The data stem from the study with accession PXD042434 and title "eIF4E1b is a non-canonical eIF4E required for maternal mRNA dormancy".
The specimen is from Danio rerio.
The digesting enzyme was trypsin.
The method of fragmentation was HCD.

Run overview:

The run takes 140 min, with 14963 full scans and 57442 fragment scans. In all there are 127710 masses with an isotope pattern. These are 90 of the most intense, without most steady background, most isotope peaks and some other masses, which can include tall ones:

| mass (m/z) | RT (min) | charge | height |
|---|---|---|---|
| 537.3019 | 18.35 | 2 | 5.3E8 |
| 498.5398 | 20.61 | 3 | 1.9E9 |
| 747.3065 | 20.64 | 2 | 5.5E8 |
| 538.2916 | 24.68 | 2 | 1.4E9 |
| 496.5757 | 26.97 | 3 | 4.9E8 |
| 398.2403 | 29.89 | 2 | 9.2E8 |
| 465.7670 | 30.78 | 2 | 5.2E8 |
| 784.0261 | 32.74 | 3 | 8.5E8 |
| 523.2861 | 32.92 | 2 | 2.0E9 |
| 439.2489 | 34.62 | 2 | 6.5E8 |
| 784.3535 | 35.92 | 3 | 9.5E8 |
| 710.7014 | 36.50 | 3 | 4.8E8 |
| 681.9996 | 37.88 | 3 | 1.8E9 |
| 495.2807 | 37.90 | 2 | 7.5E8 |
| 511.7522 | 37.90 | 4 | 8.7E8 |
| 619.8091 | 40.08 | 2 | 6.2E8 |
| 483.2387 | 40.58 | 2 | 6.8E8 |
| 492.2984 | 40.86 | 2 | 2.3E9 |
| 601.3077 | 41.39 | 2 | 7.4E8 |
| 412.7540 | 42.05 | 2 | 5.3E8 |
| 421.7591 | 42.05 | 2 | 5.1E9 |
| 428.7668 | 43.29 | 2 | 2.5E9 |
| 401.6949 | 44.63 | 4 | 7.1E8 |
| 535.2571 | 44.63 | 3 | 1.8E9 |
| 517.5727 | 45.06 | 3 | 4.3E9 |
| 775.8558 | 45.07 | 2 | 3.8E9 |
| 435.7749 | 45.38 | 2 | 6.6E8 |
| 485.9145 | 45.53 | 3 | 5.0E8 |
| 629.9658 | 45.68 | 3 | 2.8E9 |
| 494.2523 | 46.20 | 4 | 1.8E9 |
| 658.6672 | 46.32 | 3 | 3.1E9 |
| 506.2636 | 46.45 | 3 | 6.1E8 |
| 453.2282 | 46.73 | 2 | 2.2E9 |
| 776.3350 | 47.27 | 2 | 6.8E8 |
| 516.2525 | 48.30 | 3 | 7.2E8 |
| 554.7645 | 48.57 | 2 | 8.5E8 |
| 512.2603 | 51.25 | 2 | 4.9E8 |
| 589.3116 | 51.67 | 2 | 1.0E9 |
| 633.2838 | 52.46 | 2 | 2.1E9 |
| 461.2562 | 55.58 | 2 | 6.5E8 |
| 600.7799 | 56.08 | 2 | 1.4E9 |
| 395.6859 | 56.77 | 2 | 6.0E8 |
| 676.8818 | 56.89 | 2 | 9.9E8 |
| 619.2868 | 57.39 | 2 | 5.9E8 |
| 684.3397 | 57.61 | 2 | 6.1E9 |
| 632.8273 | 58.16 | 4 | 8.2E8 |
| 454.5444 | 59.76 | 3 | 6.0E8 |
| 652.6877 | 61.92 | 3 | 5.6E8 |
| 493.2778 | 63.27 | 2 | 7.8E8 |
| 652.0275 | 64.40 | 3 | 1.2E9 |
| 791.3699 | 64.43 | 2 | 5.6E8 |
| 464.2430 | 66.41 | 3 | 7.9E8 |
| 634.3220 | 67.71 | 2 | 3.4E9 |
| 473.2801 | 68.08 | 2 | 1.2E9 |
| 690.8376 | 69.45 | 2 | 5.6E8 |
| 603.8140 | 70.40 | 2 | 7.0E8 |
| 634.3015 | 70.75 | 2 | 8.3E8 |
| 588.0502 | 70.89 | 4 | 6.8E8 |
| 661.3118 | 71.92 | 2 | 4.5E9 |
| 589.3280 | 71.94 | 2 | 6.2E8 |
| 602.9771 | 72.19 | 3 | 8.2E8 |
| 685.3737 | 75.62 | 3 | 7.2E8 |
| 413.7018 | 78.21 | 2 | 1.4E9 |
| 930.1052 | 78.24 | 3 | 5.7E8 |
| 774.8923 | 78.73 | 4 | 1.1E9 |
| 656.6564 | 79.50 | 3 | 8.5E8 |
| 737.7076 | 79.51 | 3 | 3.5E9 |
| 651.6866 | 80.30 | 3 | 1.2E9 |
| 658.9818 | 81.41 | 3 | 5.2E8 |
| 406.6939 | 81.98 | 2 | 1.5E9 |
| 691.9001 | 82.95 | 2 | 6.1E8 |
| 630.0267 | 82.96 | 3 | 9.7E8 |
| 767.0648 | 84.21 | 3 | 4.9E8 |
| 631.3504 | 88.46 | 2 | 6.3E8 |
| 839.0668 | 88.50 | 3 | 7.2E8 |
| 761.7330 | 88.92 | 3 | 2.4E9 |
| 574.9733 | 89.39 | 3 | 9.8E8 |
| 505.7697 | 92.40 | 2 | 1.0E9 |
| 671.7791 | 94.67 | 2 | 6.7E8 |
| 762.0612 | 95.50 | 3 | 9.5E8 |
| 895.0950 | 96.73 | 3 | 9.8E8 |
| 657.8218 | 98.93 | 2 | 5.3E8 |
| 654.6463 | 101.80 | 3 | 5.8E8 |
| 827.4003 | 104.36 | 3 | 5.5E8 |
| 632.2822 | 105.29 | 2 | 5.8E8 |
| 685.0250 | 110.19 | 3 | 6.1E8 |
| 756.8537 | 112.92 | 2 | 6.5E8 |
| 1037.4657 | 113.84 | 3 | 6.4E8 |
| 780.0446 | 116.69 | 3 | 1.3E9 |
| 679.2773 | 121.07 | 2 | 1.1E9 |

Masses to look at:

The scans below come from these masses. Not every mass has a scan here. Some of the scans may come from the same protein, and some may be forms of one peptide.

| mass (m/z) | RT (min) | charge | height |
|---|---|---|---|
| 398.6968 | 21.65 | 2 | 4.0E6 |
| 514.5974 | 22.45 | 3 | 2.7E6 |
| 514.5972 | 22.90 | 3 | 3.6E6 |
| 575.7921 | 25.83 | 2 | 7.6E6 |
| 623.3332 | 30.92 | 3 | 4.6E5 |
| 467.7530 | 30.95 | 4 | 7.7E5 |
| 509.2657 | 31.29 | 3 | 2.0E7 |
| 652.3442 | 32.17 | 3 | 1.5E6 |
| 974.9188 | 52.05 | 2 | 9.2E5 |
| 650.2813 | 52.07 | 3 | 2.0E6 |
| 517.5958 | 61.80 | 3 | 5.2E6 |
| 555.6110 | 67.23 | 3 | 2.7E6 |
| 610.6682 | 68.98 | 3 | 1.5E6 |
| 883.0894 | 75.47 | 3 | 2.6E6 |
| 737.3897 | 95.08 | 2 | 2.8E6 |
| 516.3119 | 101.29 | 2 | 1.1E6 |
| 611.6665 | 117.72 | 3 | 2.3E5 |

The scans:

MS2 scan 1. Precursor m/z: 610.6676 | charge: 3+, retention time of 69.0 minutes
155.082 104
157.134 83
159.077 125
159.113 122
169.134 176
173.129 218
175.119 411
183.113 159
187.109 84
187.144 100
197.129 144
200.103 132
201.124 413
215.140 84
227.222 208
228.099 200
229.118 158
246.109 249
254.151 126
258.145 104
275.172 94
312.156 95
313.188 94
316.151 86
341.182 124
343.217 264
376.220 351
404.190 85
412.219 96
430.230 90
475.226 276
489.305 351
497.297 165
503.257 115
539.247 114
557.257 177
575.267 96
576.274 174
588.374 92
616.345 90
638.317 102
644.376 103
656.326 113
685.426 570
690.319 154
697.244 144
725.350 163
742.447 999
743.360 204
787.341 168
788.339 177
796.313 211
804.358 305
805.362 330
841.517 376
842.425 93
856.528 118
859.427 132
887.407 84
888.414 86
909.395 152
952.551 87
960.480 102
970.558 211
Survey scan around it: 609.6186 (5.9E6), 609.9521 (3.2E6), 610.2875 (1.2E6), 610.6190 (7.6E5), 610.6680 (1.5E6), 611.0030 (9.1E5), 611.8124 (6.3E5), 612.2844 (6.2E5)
Peak identities:
  275.172 y2
  376.220 y3
  685.426 y6
  343.217 y6^2+
  742.447 y7
  841.517 y8
  970.558 y9
  201.124 b2
  575.267 b6
  258.145 y2-17
  952.551 y9-18
  183.113 b2-18
  312.156 b3-18
  557.257 b6-18
  656.326 b7-18
  743.360 b8-18
  842.425 b9-18
  173.129 a2
  228.099 int(TGS-18)
  246.109 int(TGS)
  316.151 int(SVE)
Match: VTETGSVSVEVGLVPTQK (prob. 90%)

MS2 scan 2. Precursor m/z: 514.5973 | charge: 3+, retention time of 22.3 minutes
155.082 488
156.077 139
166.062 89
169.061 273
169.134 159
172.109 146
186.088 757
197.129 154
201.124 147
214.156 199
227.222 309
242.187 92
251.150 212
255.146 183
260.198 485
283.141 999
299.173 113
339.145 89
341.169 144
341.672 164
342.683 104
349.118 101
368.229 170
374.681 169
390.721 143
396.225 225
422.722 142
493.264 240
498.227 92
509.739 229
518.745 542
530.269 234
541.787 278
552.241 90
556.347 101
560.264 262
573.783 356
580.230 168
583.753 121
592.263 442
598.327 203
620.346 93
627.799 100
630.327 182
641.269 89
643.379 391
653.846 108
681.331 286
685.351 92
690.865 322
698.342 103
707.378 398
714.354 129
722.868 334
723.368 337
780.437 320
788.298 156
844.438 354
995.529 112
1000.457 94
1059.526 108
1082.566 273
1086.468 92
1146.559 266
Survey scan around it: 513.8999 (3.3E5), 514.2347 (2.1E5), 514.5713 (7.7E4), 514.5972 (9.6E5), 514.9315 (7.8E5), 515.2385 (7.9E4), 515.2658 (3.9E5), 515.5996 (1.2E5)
Peak identities:
  260.198 y2
  620.346 y5
  707.378 y6
  844.438 y7
  422.722 y7^2+
  1059.526 y9
  530.269 y9^2+
  1146.559 y10
  573.783 y10^2+
  630.327 y11^2+
  722.868 y13^2+
  155.082 b2
  283.141 b3
  396.225 b4
  698.342 b7
  518.745 b10^2+
  592.263 b11^2+
  242.187 y2-18
  556.347 y5-64
  643.379 y6-64
  780.437 y7-64
  390.721 y7-64^2+
  995.529 y9-64
  1082.566 y10-64
  541.787 y10-64^2+
  598.327 y11-64^2+
  685.351 y12-18^2+
  690.865 y13-64^2+
  714.354 y13-17^2+
  509.739 b10-18^2+
  583.753 b11-17^2+
  255.146 a3
  368.229 a4
  493.264 precursor-64^3+
  186.088 int(GQ)
  201.124 int(IS)
  299.173 int(GQI)
  349.118 int(SNM[+15.9949])
  723.368 y13^2+ M+1
Match: PGQISSQHSNM[+15.9949]VLK (prob. 99%)

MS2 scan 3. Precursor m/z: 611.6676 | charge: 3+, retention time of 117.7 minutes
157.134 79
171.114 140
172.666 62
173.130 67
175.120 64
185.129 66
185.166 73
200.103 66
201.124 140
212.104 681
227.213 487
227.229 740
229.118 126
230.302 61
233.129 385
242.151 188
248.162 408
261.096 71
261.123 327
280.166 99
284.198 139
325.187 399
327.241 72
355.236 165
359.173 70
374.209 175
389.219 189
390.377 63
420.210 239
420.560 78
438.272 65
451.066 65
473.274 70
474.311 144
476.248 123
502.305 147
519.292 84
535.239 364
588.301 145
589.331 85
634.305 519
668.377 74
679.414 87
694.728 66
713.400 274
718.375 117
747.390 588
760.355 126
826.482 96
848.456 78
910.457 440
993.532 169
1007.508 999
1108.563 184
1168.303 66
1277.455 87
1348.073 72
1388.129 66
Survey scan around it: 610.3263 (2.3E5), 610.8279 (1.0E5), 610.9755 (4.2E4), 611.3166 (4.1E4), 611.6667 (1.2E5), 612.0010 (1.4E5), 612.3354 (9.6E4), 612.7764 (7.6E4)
Peak identities:
  248.162 y2
  420.210 y4
  535.239 y5
  634.305 y6
  747.390 y7
  910.457 y8
  1007.508 y9
  171.114 b2
  284.198 b3
  355.236 b4
  502.305 b5
  713.400 b7
  826.482 b8
  327.241 a4
  474.311 a5
  242.151 int(GLA)
  325.187 int(PNL)
  359.173 int(FPN)
  374.209 int(LPY)
  389.219 int(GLAF)
  473.274 int(PYLV)
  588.301 int(PYLVD)
Match: LGLAFPNLPYLVDGDTK (prob. 75%)

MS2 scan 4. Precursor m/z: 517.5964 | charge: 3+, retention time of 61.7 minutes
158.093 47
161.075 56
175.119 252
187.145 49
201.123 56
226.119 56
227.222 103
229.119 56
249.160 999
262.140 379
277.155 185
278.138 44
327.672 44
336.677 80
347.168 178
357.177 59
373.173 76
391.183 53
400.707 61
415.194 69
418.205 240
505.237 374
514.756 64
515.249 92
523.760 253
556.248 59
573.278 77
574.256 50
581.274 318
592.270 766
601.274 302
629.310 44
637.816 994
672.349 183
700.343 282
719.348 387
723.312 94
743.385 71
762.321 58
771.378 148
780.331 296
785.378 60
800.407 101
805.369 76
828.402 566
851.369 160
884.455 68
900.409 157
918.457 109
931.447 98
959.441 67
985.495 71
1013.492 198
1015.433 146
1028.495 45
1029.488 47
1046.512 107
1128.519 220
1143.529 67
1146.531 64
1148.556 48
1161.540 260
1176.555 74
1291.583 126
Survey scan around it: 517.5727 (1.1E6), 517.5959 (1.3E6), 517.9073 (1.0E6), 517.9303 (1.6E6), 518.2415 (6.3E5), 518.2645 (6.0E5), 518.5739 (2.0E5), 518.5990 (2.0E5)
Peak identities:
  262.140 y2
  391.183 y3
  805.369 y6
  918.457 y7
  1046.512 y8
  523.760 y8^2+
  1161.540 y9
  581.274 y9^2+
  637.816 y10^2+
  719.348 y11^2+
  277.155 b2
  373.173 y3-18
  1028.495 y8-18
  1029.488 y8-17
  514.756 y8-18^2+
  515.249 y8-17^2+
  1143.529 y9-18
  249.160 a2
  201.123 int(LD-28)
  229.119 int(LD)
  357.177 int(LDQ)
  415.194 int(REE)
Match: LYLDQLREEEDK (prob. 99%)

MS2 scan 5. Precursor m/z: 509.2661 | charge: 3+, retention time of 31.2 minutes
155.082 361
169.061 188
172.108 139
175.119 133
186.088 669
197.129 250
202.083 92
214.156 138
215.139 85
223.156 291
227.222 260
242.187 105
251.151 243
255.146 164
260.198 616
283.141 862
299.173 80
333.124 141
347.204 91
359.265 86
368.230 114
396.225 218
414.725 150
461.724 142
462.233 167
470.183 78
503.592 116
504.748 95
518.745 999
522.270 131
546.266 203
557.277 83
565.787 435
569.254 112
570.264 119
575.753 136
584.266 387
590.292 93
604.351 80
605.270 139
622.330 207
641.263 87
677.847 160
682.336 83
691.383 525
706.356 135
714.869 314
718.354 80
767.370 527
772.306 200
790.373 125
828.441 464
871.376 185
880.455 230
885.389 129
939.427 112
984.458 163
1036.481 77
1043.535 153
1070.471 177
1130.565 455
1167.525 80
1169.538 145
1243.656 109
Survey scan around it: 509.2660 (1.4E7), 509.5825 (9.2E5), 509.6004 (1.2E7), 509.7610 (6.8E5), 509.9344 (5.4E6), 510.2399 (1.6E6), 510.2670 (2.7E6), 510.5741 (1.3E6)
Compared with scan 2, the neutral mass is about 15.99 Da lighter. Shared peaks include that scan's b2, b3, b4, b10^2+ and y2. Shifted by that mass, divided by the ion's charge: that scan's b11^2+ to 584.266, y5 to 604.351, y6 to 691.383, y7 to 828.441, y7^2+ to 414.725.
Peak identities:
  260.198 y2
  359.265 y3
  604.351 y5
  691.383 y6
  828.441 y7
  414.725 y7^2+
  1043.535 y9
  522.270 y9^2+
  1130.565 y10
  565.787 y10^2+
  1243.656 y11
  622.330 y11^2+
  714.869 y13^2+
  155.082 b2
  283.141 b3
  396.225 b4
  461.724 b9^2+
  1036.481 b10
  518.745 b10^2+
  1167.525 b11
  584.266 b11^2+
  242.187 y2-18
  557.277 y10-17^2+
  677.847 y12-17^2+
  706.356 y13-17^2+
  575.753 b11-17^2+
  255.146 a3
  368.230 a4
  503.592 precursor-17^3+
  186.088 int(GQ)
  202.083 int(SN)
  299.173 int(GQI)
  333.124 int(SNM)
  470.183 int(HSNM)
Match: PGQISSQHSNMVLK (prob. 99%)

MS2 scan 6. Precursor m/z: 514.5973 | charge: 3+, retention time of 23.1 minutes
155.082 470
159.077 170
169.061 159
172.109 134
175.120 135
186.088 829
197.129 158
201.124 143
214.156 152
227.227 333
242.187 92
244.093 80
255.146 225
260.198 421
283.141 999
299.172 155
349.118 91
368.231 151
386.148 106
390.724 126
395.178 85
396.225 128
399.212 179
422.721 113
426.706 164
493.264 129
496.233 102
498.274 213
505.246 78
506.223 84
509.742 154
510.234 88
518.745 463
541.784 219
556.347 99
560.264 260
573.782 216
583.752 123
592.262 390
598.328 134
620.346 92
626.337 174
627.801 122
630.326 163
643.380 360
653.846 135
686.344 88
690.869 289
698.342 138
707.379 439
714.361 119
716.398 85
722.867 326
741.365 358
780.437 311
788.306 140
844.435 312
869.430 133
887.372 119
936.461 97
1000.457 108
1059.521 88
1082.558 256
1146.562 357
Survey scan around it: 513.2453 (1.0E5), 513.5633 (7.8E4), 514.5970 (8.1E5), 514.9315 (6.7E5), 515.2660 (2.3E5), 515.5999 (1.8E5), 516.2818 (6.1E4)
The same precursor as scan 2. Shared peaks include that scan's y6, y7, y7^2+, y9, y10, y10^2+, y11^2+ and y13^2+.
Peak identities:
  260.198 y2
  620.346 y5
  707.379 y6
  844.435 y7
  422.721 y7^2+
  1059.521 y9
  1146.562 y10
  573.782 y10^2+
  630.326 y11^2+
  722.867 y13^2+
  155.082 b2
  283.141 b3
  396.225 b4
  698.342 b7
  518.745 b10^2+
  592.262 b11^2+
  242.187 y2-18
  556.347 y5-64
  643.380 y6-64
  780.437 y7-64
  390.724 y7-64^2+
  1082.558 y10-64
  541.784 y10-64^2+
  598.328 y11-64^2+
  690.869 y13-64^2+
  509.742 b10-18^2+
  510.234 b10-17^2+
  583.752 b11-17^2+
  255.146 a3
  368.231 a4
  493.264 precursor-64^3+
  186.088 int(GQ)
  201.124 int(IS)
  299.172 int(GQI)
  349.118 int(SNM[+15.9949])
Match: PGQISSQHSNM[+15.9949]VLK (prob. 99%)

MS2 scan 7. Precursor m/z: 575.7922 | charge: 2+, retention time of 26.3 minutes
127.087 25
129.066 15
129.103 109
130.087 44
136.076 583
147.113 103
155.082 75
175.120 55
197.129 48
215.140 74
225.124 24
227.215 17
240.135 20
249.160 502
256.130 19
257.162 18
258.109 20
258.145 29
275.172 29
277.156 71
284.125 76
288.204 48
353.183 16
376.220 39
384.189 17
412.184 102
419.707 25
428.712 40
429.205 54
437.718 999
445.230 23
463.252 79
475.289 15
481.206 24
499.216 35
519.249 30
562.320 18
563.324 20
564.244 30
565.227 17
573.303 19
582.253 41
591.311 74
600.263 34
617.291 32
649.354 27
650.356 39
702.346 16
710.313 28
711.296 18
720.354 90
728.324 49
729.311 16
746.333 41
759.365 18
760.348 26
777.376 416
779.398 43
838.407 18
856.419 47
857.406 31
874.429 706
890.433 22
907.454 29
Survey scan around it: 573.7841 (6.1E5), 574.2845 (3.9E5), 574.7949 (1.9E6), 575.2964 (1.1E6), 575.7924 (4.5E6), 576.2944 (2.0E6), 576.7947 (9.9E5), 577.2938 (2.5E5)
Peak identities:
  147.113 y1
  275.172 y2
  376.220 y3
  463.252 y4
  591.311 y5
  720.354 y6
  777.376 y7
  874.429 y8
  437.718 y8^2+
  519.249 y9^2+
  277.156 b2
  129.103 y1-18
  130.087 y1-17
  257.162 y2-18
  258.145 y2-17
  573.303 y5-18
  702.346 y6-18
  759.365 y7-18
  760.348 y7-17
  856.419 y8-18
  857.406 y8-17
  428.712 y8-18^2+
  429.205 y8-17^2+
  249.160 a2
  127.087 int(PG-28)
  155.082 int(PG)
  258.109 int(EQ)
  284.125 int(PGE)
  412.184 int(PGEQ)
  499.216 int(PGEQS)
  600.263 int(PGEQST)
  136.076 imm(Y)
Match: LYPGEQSTQK (prob. 99%)

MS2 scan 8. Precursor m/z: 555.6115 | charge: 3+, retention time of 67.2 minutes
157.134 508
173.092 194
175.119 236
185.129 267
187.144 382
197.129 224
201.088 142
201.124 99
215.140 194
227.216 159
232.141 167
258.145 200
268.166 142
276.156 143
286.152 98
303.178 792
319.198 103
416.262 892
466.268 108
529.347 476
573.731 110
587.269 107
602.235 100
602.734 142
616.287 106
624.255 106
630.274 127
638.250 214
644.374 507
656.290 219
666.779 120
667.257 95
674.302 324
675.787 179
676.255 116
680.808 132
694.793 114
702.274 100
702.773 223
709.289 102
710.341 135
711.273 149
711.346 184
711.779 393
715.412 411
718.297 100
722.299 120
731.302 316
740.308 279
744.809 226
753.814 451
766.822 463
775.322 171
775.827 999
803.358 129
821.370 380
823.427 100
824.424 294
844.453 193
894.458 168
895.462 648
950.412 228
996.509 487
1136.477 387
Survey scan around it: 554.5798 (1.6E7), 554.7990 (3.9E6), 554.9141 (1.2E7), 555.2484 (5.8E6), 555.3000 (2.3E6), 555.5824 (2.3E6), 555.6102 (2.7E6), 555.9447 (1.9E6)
Peak identities:
  175.119 y1
  232.141 y2
  303.178 y3
  416.262 y4
  529.347 y5
  644.374 y6
  715.412 y7
  844.453 y8
  587.269 b5
  674.302 b6
  821.370 b7
  950.412 b8
  1136.477 b10
  286.152 y3-17
  656.290 b6-18
  803.358 b7-18
Match: KAEEESFEADLIAGR (prob. 99%)
Probable co-eluting peptide: ITALDEFATK (2+, m/z 554.80): b2 215.140, y3 319.198, y4 466.268, y6 710.341, y7 823.427, y8 894.458

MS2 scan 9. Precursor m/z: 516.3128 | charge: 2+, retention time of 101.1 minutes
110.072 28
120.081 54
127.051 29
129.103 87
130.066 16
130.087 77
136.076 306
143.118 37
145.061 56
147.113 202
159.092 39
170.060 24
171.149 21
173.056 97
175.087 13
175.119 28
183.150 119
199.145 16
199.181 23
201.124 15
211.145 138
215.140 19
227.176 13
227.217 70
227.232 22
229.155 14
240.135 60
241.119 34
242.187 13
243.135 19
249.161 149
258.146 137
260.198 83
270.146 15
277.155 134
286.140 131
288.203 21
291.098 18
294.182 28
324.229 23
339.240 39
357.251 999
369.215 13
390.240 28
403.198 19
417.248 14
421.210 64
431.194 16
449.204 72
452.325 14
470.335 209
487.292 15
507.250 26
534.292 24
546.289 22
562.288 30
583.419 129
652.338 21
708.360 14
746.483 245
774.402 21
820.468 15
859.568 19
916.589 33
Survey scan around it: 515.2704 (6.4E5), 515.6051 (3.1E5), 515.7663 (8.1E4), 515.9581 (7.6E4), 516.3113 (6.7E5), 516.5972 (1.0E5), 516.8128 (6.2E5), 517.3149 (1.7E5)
Peak identities:
  147.113 y1
  260.198 y2
  357.251 y3
  470.335 y4
  583.419 y5
  746.483 y6
  859.568 y7
  916.589 y8
  173.056 b2
  286.140 b3
  449.204 b4
  562.288 b5
  129.103 y1-18
  130.087 y1-17
  242.187 y2-18
  339.240 y3-18
  452.325 y4-18
  431.194 b4-18
  145.061 a2
  258.146 a3
  421.210 a4
  534.292 a5
  183.150 int(IP-28)
  199.181 int(II-28)
  211.145 int(IP)
  227.176 int(II)
  249.161 int(LY-28)
  277.155 int(LY)
  324.229 int(IIP)
  390.240 int(LYI)
  487.292 int(YIIP)
  136.076 imm(Y)
Match: N[+0.9840]GLYIIPLK (prob. 99%)

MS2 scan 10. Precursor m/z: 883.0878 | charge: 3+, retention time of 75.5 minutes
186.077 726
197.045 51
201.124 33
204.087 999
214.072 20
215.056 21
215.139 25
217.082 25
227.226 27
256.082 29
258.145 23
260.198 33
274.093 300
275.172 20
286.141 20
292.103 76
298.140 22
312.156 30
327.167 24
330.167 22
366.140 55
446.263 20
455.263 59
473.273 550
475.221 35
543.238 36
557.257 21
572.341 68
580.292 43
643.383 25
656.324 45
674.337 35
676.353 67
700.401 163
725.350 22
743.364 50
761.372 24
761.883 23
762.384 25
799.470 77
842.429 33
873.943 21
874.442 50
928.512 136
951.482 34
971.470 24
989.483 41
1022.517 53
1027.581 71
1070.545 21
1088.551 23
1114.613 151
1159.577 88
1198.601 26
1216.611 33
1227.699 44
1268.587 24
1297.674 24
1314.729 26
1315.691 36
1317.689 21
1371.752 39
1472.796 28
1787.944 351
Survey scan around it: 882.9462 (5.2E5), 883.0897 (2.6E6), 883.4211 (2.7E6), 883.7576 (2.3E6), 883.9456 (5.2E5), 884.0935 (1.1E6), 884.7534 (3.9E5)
Peak identities:
  275.172 y2
  473.273 y4
  572.341 y5
  643.383 y6
  700.401 y7
  799.470 y8
  928.512 y9
  1027.581 y10
  1114.613 y11
  1227.699 y12
  1314.729 y13
  1371.752 y14
  1472.796 y15
  201.124 b2
  674.337 b7
  761.372 b8
  989.483 b10
  1088.551 b11
  1216.611 b13
  258.145 y2-17
  455.263 y4-18
  298.140 b3-18
  543.238 b6-18
  656.324 b7-18
  743.364 b8-18
  842.429 b9-18
  971.470 b10-18
  1070.545 b11-18
  1198.601 b13-18
  1297.674 b14-18
  186.077 oxonium HexNAc-H2O
  204.087 oxonium HexNAc
  274.093 oxonium NeuAc-H2O
  292.103 oxonium NeuAc
  366.140 oxonium HexHexNAc
  1787.944 Y0
  217.082 int(TD)
  286.141 int(EVG)
  327.167 int(PTQ)
Match: VTDTGSLSVEVGAVPTQK and O-linked sugar of composition HexNAc2Hex1NeuAc1 (+859.307 Da), position not fixed by the fragments (prob. 90%)

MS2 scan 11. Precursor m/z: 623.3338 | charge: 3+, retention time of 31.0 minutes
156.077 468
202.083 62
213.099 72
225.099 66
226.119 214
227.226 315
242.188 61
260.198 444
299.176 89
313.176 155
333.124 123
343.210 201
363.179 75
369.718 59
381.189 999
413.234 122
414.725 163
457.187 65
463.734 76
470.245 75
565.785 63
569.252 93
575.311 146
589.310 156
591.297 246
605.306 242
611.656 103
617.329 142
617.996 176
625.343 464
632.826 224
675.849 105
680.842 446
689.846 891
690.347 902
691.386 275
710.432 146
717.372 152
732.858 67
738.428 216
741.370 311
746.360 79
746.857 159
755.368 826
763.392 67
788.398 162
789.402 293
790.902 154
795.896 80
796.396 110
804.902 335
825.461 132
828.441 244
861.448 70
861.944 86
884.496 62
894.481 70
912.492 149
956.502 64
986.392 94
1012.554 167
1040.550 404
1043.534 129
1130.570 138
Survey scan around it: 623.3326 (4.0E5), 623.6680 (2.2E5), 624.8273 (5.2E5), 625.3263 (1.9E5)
Compared with scan 5, this peptide measures about 342.20 Da heavier. Recurring here: that scan's y2, y6, y7, y7^2+, y9, y10 and y10^2+. Moved by the same mass, divided by the ion's charge: scan 5's b3 to 625.343 (b6 here), b4 to 738.428 (b7 here), b9^2+ to 632.826 (b12^2+ here), b10^2+ to 689.846 (b13^2+ here), b11^2+ to 755.368 (b14^2+ here).
Peak identities:
  260.198 y2
  691.386 y6
  828.441 y7
  414.725 y7^2+
  956.502 y8
  1043.534 y9
  1130.570 y10
  565.785 y10^2+
  763.392 y14^2+
  343.210 b3
  625.343 b6
  313.176 b6^2+
  738.428 b7
  369.718 b7^2+
  825.461 b8
  413.234 b8^2+
  912.492 b9
  1040.550 b10
  589.310 b11^2+
  632.826 b12^2+
  689.846 b13^2+
  755.368 b14^2+
  804.902 b15^2+
  861.448 b16^2+
  242.188 y2-18
  470.245 y8-17^2+
  894.481 b9-18
  680.842 b13-18^2+
  746.360 b14-18^2+
  746.857 b14-17^2+
  795.896 b15-18^2+
  796.396 b15-17^2+
  710.432 a7
  884.496 a9
  1012.554 a10
  617.329 precursor-18^3+
  202.083 int(SN)
  225.099 int(HS)
  333.124 int(SNM)
  690.347 b13^2+ M+1
  861.944 b16^2+ M+1
Match: VSRPGQISSQHSNMVLK (prob. 99%)

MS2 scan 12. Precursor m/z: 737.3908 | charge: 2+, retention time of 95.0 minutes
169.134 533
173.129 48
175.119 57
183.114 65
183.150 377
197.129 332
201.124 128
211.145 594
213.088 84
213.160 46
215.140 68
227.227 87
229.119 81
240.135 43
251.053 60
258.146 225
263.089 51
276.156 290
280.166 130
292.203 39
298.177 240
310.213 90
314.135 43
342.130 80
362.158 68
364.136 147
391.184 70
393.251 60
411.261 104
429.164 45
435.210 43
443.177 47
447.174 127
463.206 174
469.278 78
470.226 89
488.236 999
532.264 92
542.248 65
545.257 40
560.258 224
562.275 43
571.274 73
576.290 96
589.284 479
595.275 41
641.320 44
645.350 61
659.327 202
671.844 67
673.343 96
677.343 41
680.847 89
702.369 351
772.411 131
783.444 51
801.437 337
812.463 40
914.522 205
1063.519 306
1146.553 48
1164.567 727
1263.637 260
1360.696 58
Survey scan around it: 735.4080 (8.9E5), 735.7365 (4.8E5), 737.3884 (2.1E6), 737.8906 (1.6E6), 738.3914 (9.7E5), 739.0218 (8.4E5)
Peak identities:
  276.156 y2
  391.184 y3
  488.236 y4
  589.284 y5
  702.369 y6
  801.437 y7
  914.522 y8
  1063.519 y9
  532.264 y9^2+
  1164.567 y10
  1263.637 y11
  1360.696 y12
  680.847 y12^2+
  211.145 b2
  310.213 b3
  411.261 b4
  560.258 b5
  673.343 b6
  772.411 b7
  258.146 y2-18
  470.226 y4-18
  571.274 y5-18
  1146.553 y10-18
  671.844 y12-18^2+
  292.203 b3-18
  393.251 b4-18
  542.248 b5-18
  183.150 a2
  645.350 a6
  169.134 int(PV-28)
  173.129 int(VT-28)
  183.114 int(VT-18)
  197.129 int(PV)
  201.124 int(VT)
  213.088 int(PD)
  213.160 int(LV)
  215.140 int(IT)
  251.053 int(TC[+45.9877])
  263.089 int(C[+45.9877]L)
  280.166 int(PVT-18)
  298.177 int(PVT)
  314.135 int(TPD)
  342.130 int(PDE)
  362.158 int(C[+45.9877]LV)
  364.136 int(TC[+45.9877]L)
  443.177 int(TPDE)
  447.174 int(PVTC[+45.9877])
  463.206 int(VTC[+45.9877]L)
  659.327 int(PVTC[+45.9877]LV)
Match: LPVTC[+45.9877]LVITPDEK (prob. 90%)

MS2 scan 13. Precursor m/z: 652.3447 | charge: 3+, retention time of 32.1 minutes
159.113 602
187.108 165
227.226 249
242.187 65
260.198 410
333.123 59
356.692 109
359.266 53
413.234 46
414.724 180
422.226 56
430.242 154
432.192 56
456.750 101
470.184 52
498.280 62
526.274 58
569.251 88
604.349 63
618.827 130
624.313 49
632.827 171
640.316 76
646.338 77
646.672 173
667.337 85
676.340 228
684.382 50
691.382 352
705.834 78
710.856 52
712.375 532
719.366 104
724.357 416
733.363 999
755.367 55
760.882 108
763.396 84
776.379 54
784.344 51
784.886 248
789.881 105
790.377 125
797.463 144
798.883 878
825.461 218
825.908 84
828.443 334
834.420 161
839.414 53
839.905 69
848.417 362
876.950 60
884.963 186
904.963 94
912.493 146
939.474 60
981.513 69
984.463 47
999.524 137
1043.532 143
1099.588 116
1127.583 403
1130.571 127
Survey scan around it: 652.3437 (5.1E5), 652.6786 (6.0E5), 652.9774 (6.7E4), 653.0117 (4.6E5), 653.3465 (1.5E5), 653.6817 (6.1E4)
Against scan 11, this peptide measures about 87.03 Da heavier. The peaks in common include that scan's y2, y6, y7, y7^2+, y9, y10 and y14^2+. Shifted by that mass, divided by the ion's charge: that scan's b3 to 430.242 (b4 here), b6 to 712.375 (b7 here), b6^2+ to 356.692 (b7^2+ here), b7 to 825.461 (b8 here), b7^2+ to 413.234 (b8^2+ here).
Peak identities:
  260.198 y2
  359.266 y3
  604.349 y5
  691.382 y6
  828.443 y7
  414.724 y7^2+
  1043.532 y9
  1130.571 y10
  763.396 y14^2+
  884.963 y16^2+
  187.108 b2
  430.242 b4
  712.375 b7
  356.692 b7^2+
  825.461 b8
  413.234 b8^2+
  912.493 b9
  456.750 b9^2+
  999.524 b10
  1127.583 b11
  632.827 b12^2+
  676.340 b13^2+
  733.363 b14^2+
  798.883 b15^2+
  848.417 b16^2+
  904.963 b17^2+
  242.187 y2-18
  939.474 y8-17
  981.513 b10-18
  624.313 b12-17^2+
  667.337 b13-18^2+
  724.357 b14-18^2+
  789.881 b15-18^2+
  790.377 b15-17^2+
  839.414 b16-18^2+
  839.905 b16-17^2+
  159.113 a2
  684.382 a7
  797.463 a8
  1099.588 a11
  646.338 precursor-18^3+
  646.672 precursor-17^3+
  333.123 int(SNM)
  432.192 int(SNMV)
  470.184 int(HSNM)
Match: SVSRPGQISSQHSNMVLK (prob. 99%)

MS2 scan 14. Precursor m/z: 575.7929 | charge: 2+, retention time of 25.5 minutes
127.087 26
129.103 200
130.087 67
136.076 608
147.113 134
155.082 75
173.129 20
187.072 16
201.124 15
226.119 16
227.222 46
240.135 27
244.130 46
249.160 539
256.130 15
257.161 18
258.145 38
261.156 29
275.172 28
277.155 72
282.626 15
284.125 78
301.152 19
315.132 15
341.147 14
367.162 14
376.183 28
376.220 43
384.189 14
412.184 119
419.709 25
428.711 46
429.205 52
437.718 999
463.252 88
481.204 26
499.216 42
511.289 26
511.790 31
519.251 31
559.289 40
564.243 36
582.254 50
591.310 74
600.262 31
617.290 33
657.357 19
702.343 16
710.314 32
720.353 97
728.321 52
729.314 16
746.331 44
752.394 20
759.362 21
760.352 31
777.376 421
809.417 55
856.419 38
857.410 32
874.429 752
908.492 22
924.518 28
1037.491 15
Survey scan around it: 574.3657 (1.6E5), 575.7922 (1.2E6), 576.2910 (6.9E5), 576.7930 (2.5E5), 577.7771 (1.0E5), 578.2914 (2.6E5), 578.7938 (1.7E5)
Same precursor as scan 7. Recurring here: scan 7's y3, y4, y5, y6, y7, y8, y8^2+ and y9^2+.
Peak identities:
  147.113 y1
  275.172 y2
  376.220 y3
  463.252 y4
  591.310 y5
  720.353 y6
  777.376 y7
  874.429 y8
  437.718 y8^2+
  1037.491 y9
  519.251 y9^2+
  277.155 b2
  129.103 y1-18
  130.087 y1-17
  257.161 y2-18
  258.145 y2-17
  702.343 y6-18
  759.362 y7-18
  760.352 y7-17
  856.419 y8-18
  857.410 y8-17
  428.711 y8-18^2+
  429.205 y8-17^2+
  249.160 a2
  127.087 int(PG-28)
  155.082 int(PG)
  187.072 int(GE)
  284.125 int(PGE)
  315.132 int(GEQ)
  412.184 int(PGEQ)
  499.216 int(PGEQS)
  600.262 int(PGEQST)
  136.076 imm(Y)
Match: LYPGEQSTQK (prob. 99%)

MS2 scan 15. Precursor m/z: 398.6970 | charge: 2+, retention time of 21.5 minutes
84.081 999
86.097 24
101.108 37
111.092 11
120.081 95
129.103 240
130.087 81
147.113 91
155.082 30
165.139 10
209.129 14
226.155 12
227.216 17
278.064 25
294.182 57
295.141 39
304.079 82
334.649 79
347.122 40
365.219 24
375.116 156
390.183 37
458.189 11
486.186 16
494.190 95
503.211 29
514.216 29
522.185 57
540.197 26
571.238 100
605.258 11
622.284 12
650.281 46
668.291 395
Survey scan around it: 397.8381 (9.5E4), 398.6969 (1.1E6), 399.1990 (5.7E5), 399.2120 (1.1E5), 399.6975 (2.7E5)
Peak identities:
  147.113 y1
  294.182 y2
  365.219 y3
  514.216 y4
  571.238 y5
  668.291 y6
  334.649 y6^2+
  226.155 b2
  503.211 b5
  650.281 b6
  129.103 y1-18
  130.087 y1-17
  209.129 b2-17
  486.186 b5-17
  101.108 a1
  622.284 a6
  390.183 precursor-17^2+
  278.064 int(GC[+45.9877]A)
  304.079 int(PGC[+45.9877])
  375.116 int(PGC[+45.9877]A)
  522.185 int(PGC[+45.9877]AF)
  84.081 imm(K-17)
  120.081 imm(F)
Match: KPGC[+45.9877]AFK (prob. 90%)

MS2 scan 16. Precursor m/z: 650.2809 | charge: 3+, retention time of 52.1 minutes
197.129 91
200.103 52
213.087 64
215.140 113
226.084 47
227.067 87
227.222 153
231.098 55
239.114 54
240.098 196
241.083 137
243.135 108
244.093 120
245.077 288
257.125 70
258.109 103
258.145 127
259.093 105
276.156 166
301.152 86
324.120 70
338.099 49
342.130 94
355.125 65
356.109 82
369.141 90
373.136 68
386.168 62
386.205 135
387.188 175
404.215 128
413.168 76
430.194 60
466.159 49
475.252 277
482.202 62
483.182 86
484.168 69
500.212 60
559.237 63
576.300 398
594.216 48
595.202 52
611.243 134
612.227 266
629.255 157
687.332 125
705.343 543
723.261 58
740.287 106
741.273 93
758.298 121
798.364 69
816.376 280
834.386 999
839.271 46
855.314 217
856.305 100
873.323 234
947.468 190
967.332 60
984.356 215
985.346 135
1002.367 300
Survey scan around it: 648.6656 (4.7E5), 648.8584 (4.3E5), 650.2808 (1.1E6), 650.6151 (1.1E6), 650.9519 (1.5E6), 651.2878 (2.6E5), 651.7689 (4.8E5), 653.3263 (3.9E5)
Peak identities:
  276.156 y2
  404.215 y3
  475.252 y4
  576.300 y5
  705.343 y6
  834.386 y7
  947.468 y8
  257.125 b2
  386.168 b3
  500.212 b4
  629.255 b5
  758.298 b6
  873.323 b7
  1002.367 b8
  258.145 y2-18
  386.205 y3-18
  387.188 y3-17
  687.332 y6-18
  816.376 y7-18
  239.114 b2-18
  240.098 b2-17
  369.141 b3-17
  482.202 b4-18
  483.182 b4-17
  611.243 b5-18
  612.227 b5-17
  740.287 b6-18
  741.273 b6-17
  855.314 b7-18
  856.305 b7-17
  984.356 b8-18
  985.346 b8-17
  200.103 int(AQ)
  213.087 int(ET-18)
  215.140 int(EI-28)
  226.084 int(EN-18)
  227.067 int(ED-18)
  231.098 int(ET)
  241.083 int(EE-18)
  243.135 int(EI)
  244.093 int(EN)
  245.077 int(ED)
  258.109 int(QE)
  259.093 int(EE)
  301.152 int(TAQ)
  355.125 int(ENE-18)
  373.136 int(ENE)
  430.194 int(ETAQ)
Match: QQENEEDEIEETAQEK (prob. 99%)

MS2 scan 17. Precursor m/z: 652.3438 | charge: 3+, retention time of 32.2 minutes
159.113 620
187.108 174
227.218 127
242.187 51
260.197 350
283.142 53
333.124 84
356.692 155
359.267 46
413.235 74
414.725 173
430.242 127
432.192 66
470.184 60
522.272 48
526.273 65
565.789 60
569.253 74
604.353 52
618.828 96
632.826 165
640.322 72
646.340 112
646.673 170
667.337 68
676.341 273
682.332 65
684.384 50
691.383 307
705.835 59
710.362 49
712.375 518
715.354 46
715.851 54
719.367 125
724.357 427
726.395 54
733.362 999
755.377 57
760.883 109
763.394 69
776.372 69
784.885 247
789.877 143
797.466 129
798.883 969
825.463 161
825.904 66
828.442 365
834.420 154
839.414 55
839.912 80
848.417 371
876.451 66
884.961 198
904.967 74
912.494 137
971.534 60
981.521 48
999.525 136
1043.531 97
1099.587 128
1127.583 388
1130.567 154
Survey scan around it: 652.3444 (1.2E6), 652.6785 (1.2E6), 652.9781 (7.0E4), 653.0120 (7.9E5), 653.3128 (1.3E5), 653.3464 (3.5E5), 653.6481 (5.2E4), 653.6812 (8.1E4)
Same precursor as scan 13 and at about the same time. Recurring here: scan 13's y5, y6, y7, y7^2+, y9, y10, y14^2+ and y16^2+.
Peak identities:
  260.197 y2
  359.267 y3
  604.353 y5
  691.383 y6
  828.442 y7
  414.725 y7^2+
  1043.531 y9
  522.272 y9^2+
  1130.567 y10
  565.789 y10^2+
  763.394 y14^2+
  884.961 y16^2+
  187.108 b2
  430.242 b4
  712.375 b7
  356.692 b7^2+
  825.463 b8
  413.235 b8^2+
  912.494 b9
  999.525 b10
  1127.583 b11
  632.826 b12^2+
  676.341 b13^2+
  733.362 b14^2+
  798.883 b15^2+
  848.417 b16^2+
  904.967 b17^2+
  242.187 y2-18
  876.451 y16-17^2+
  981.521 b10-18
  667.337 b13-18^2+
  724.357 b14-18^2+
  789.877 b15-18^2+
  839.414 b16-18^2+
  839.912 b16-17^2+
  159.113 a2
  684.384 a7
  797.466 a8
  971.534 a10
  1099.587 a11
  646.340 precursor-18^3+
  646.673 precursor-17^3+
  283.142 int(PGQ)
  333.124 int(SNM)
  432.192 int(SNMV)
  470.184 int(HSNM)
Match: SVSRPGQISSQHSNMVLK (prob. 99%)

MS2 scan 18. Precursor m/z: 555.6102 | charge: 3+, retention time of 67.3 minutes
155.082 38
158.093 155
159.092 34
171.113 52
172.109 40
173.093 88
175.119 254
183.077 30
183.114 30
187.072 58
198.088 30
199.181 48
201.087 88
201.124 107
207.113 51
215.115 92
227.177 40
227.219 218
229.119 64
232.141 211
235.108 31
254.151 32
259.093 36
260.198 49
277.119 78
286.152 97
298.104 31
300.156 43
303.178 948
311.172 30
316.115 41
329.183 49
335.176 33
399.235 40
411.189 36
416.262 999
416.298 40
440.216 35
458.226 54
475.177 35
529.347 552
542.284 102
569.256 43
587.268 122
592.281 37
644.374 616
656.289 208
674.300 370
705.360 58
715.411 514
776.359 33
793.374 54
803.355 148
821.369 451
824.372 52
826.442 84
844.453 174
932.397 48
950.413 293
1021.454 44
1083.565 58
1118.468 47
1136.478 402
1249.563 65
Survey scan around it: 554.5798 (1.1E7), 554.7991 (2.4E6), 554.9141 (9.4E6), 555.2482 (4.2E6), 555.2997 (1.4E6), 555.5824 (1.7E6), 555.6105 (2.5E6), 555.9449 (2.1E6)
Same precursor as scan 8 and at about the same time. The peaks in common include scan 8's y1, y2, y3, y4, y5, y6, y7 and y8.
Peak identities:
  175.119 y1
  232.141 y2
  303.178 y3
  416.262 y4
  529.347 y5
  644.374 y6
  715.411 y7
  844.453 y8
  329.183 b3
  458.226 b4
  587.268 b5
  674.300 b6
  821.369 b7
  411.189 b7^2+
  950.413 b8
  1021.454 b9
  1136.478 b10
  1249.563 b11
  158.093 y1-17
  215.115 y2-17
  286.152 y3-17
  399.235 y4-17
  826.442 y8-18
  183.114 b2-17
  311.172 b3-18
  440.216 b4-18
  569.256 b5-18
  656.289 b6-18
  803.355 b7-18
  932.397 b8-18
  1118.468 b10-18
  793.374 a7
  173.093 int(AE-28)
  183.077 int(AE-18)
  187.072 int(AD)
  199.181 int(LI-28)
  201.087 int(AE)
  201.124 int(DL-28)
  207.113 int(SF-28)
  227.177 int(LI)
  229.119 int(DL)
  235.108 int(SF)
  259.093 int(EE)
  277.119 int(FE)
  298.104 int(EAD-18)
  300.156 int(ADL)
  316.115 int(EAD)
Match: KAEEESFEADLIAGR (prob. 99%)

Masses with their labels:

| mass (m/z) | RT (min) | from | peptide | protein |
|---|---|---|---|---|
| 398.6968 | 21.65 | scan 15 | KPGC[+45.9877]AFK | Uncharacterized protein isoform X1 (A0AC58IMU1) |
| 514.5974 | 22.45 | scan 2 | PGQISSQHSNM[+15.9949]VLK | Uncharacterized protein isoform X1 (A0AC58IMU1) |
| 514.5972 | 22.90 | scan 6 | PGQISSQHSNM[+15.9949]VLK | Uncharacterized protein isoform X1 (A0AC58IMU1) |
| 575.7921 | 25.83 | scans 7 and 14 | LYPGEQSTQK | Uncharacterized protein isoform X1 (A0AC58IMU1) |
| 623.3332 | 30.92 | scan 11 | VSRPGQISSQHSNMVLK | Uncharacterized protein isoform X1 (A0AC58IMU1) |
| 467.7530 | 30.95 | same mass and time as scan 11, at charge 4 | VSRPGQISSQHSNMVLK | Uncharacterized protein isoform X1 (A0AC58IMU1) |
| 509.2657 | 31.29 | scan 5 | PGQISSQHSNMVLK | Uncharacterized protein isoform X1 (A0AC58IMU1) |
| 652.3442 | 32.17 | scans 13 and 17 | SVSRPGQISSQHSNMVLK | Uncharacterized protein isoform X1 (A0AC58IMU1) |
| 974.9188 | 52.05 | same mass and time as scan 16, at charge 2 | QQENEEDEIEETAQEK | rrp9 |
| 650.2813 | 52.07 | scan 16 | QQENEEDEIEETAQEK | rrp9 |
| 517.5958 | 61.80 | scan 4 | LYLDQLREEEDK | rrp9 |
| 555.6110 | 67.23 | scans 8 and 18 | KAEEESFEADLIAGR | rrp9 |
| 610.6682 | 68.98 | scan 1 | VTETGSVSVEVGLVPTQK | Uncharacterized protein isoform X1 (A0AC58IMU1) |
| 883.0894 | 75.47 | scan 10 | VTDTGSLSVEVGAVPTQK, carrying O-linked sugar of composition HexNAc2Hex1NeuAc1 (+859.307 Da) at an undetermined site | Uncharacterized protein isoform X1 (A0AC58IMU1) |
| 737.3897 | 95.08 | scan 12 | LPVTC[+45.9877]LVITPDEK | rrp9 |
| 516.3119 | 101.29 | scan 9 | N[+0.9840]GLYIIPLK | rrp9 |
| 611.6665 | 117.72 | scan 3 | LGLAFPNLPYLVDGDTK (uncertain) | - |

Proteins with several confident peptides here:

- Scans 1, 2, 5, 6, 7, 10, 11, 13, 14, 15 and 17: 7 peptides of Uncharacterized protein isoform X1 (LOC137489063, A0AC58IMU1). These scans cover residues 3146-3163, 4901-4918, 5359-5376, 5382-5391 and 5398-5404 of its 5408 residues.
- Scans 4, 8, 9, 12, 16 and 18: 5 peptides of U3 small nucleolar RNA-interacting protein 2 (rrp9, A0A2R8RL46). These scans cover residues 59-74, 81-107, 143-155 and 453-461 of its 471 residues.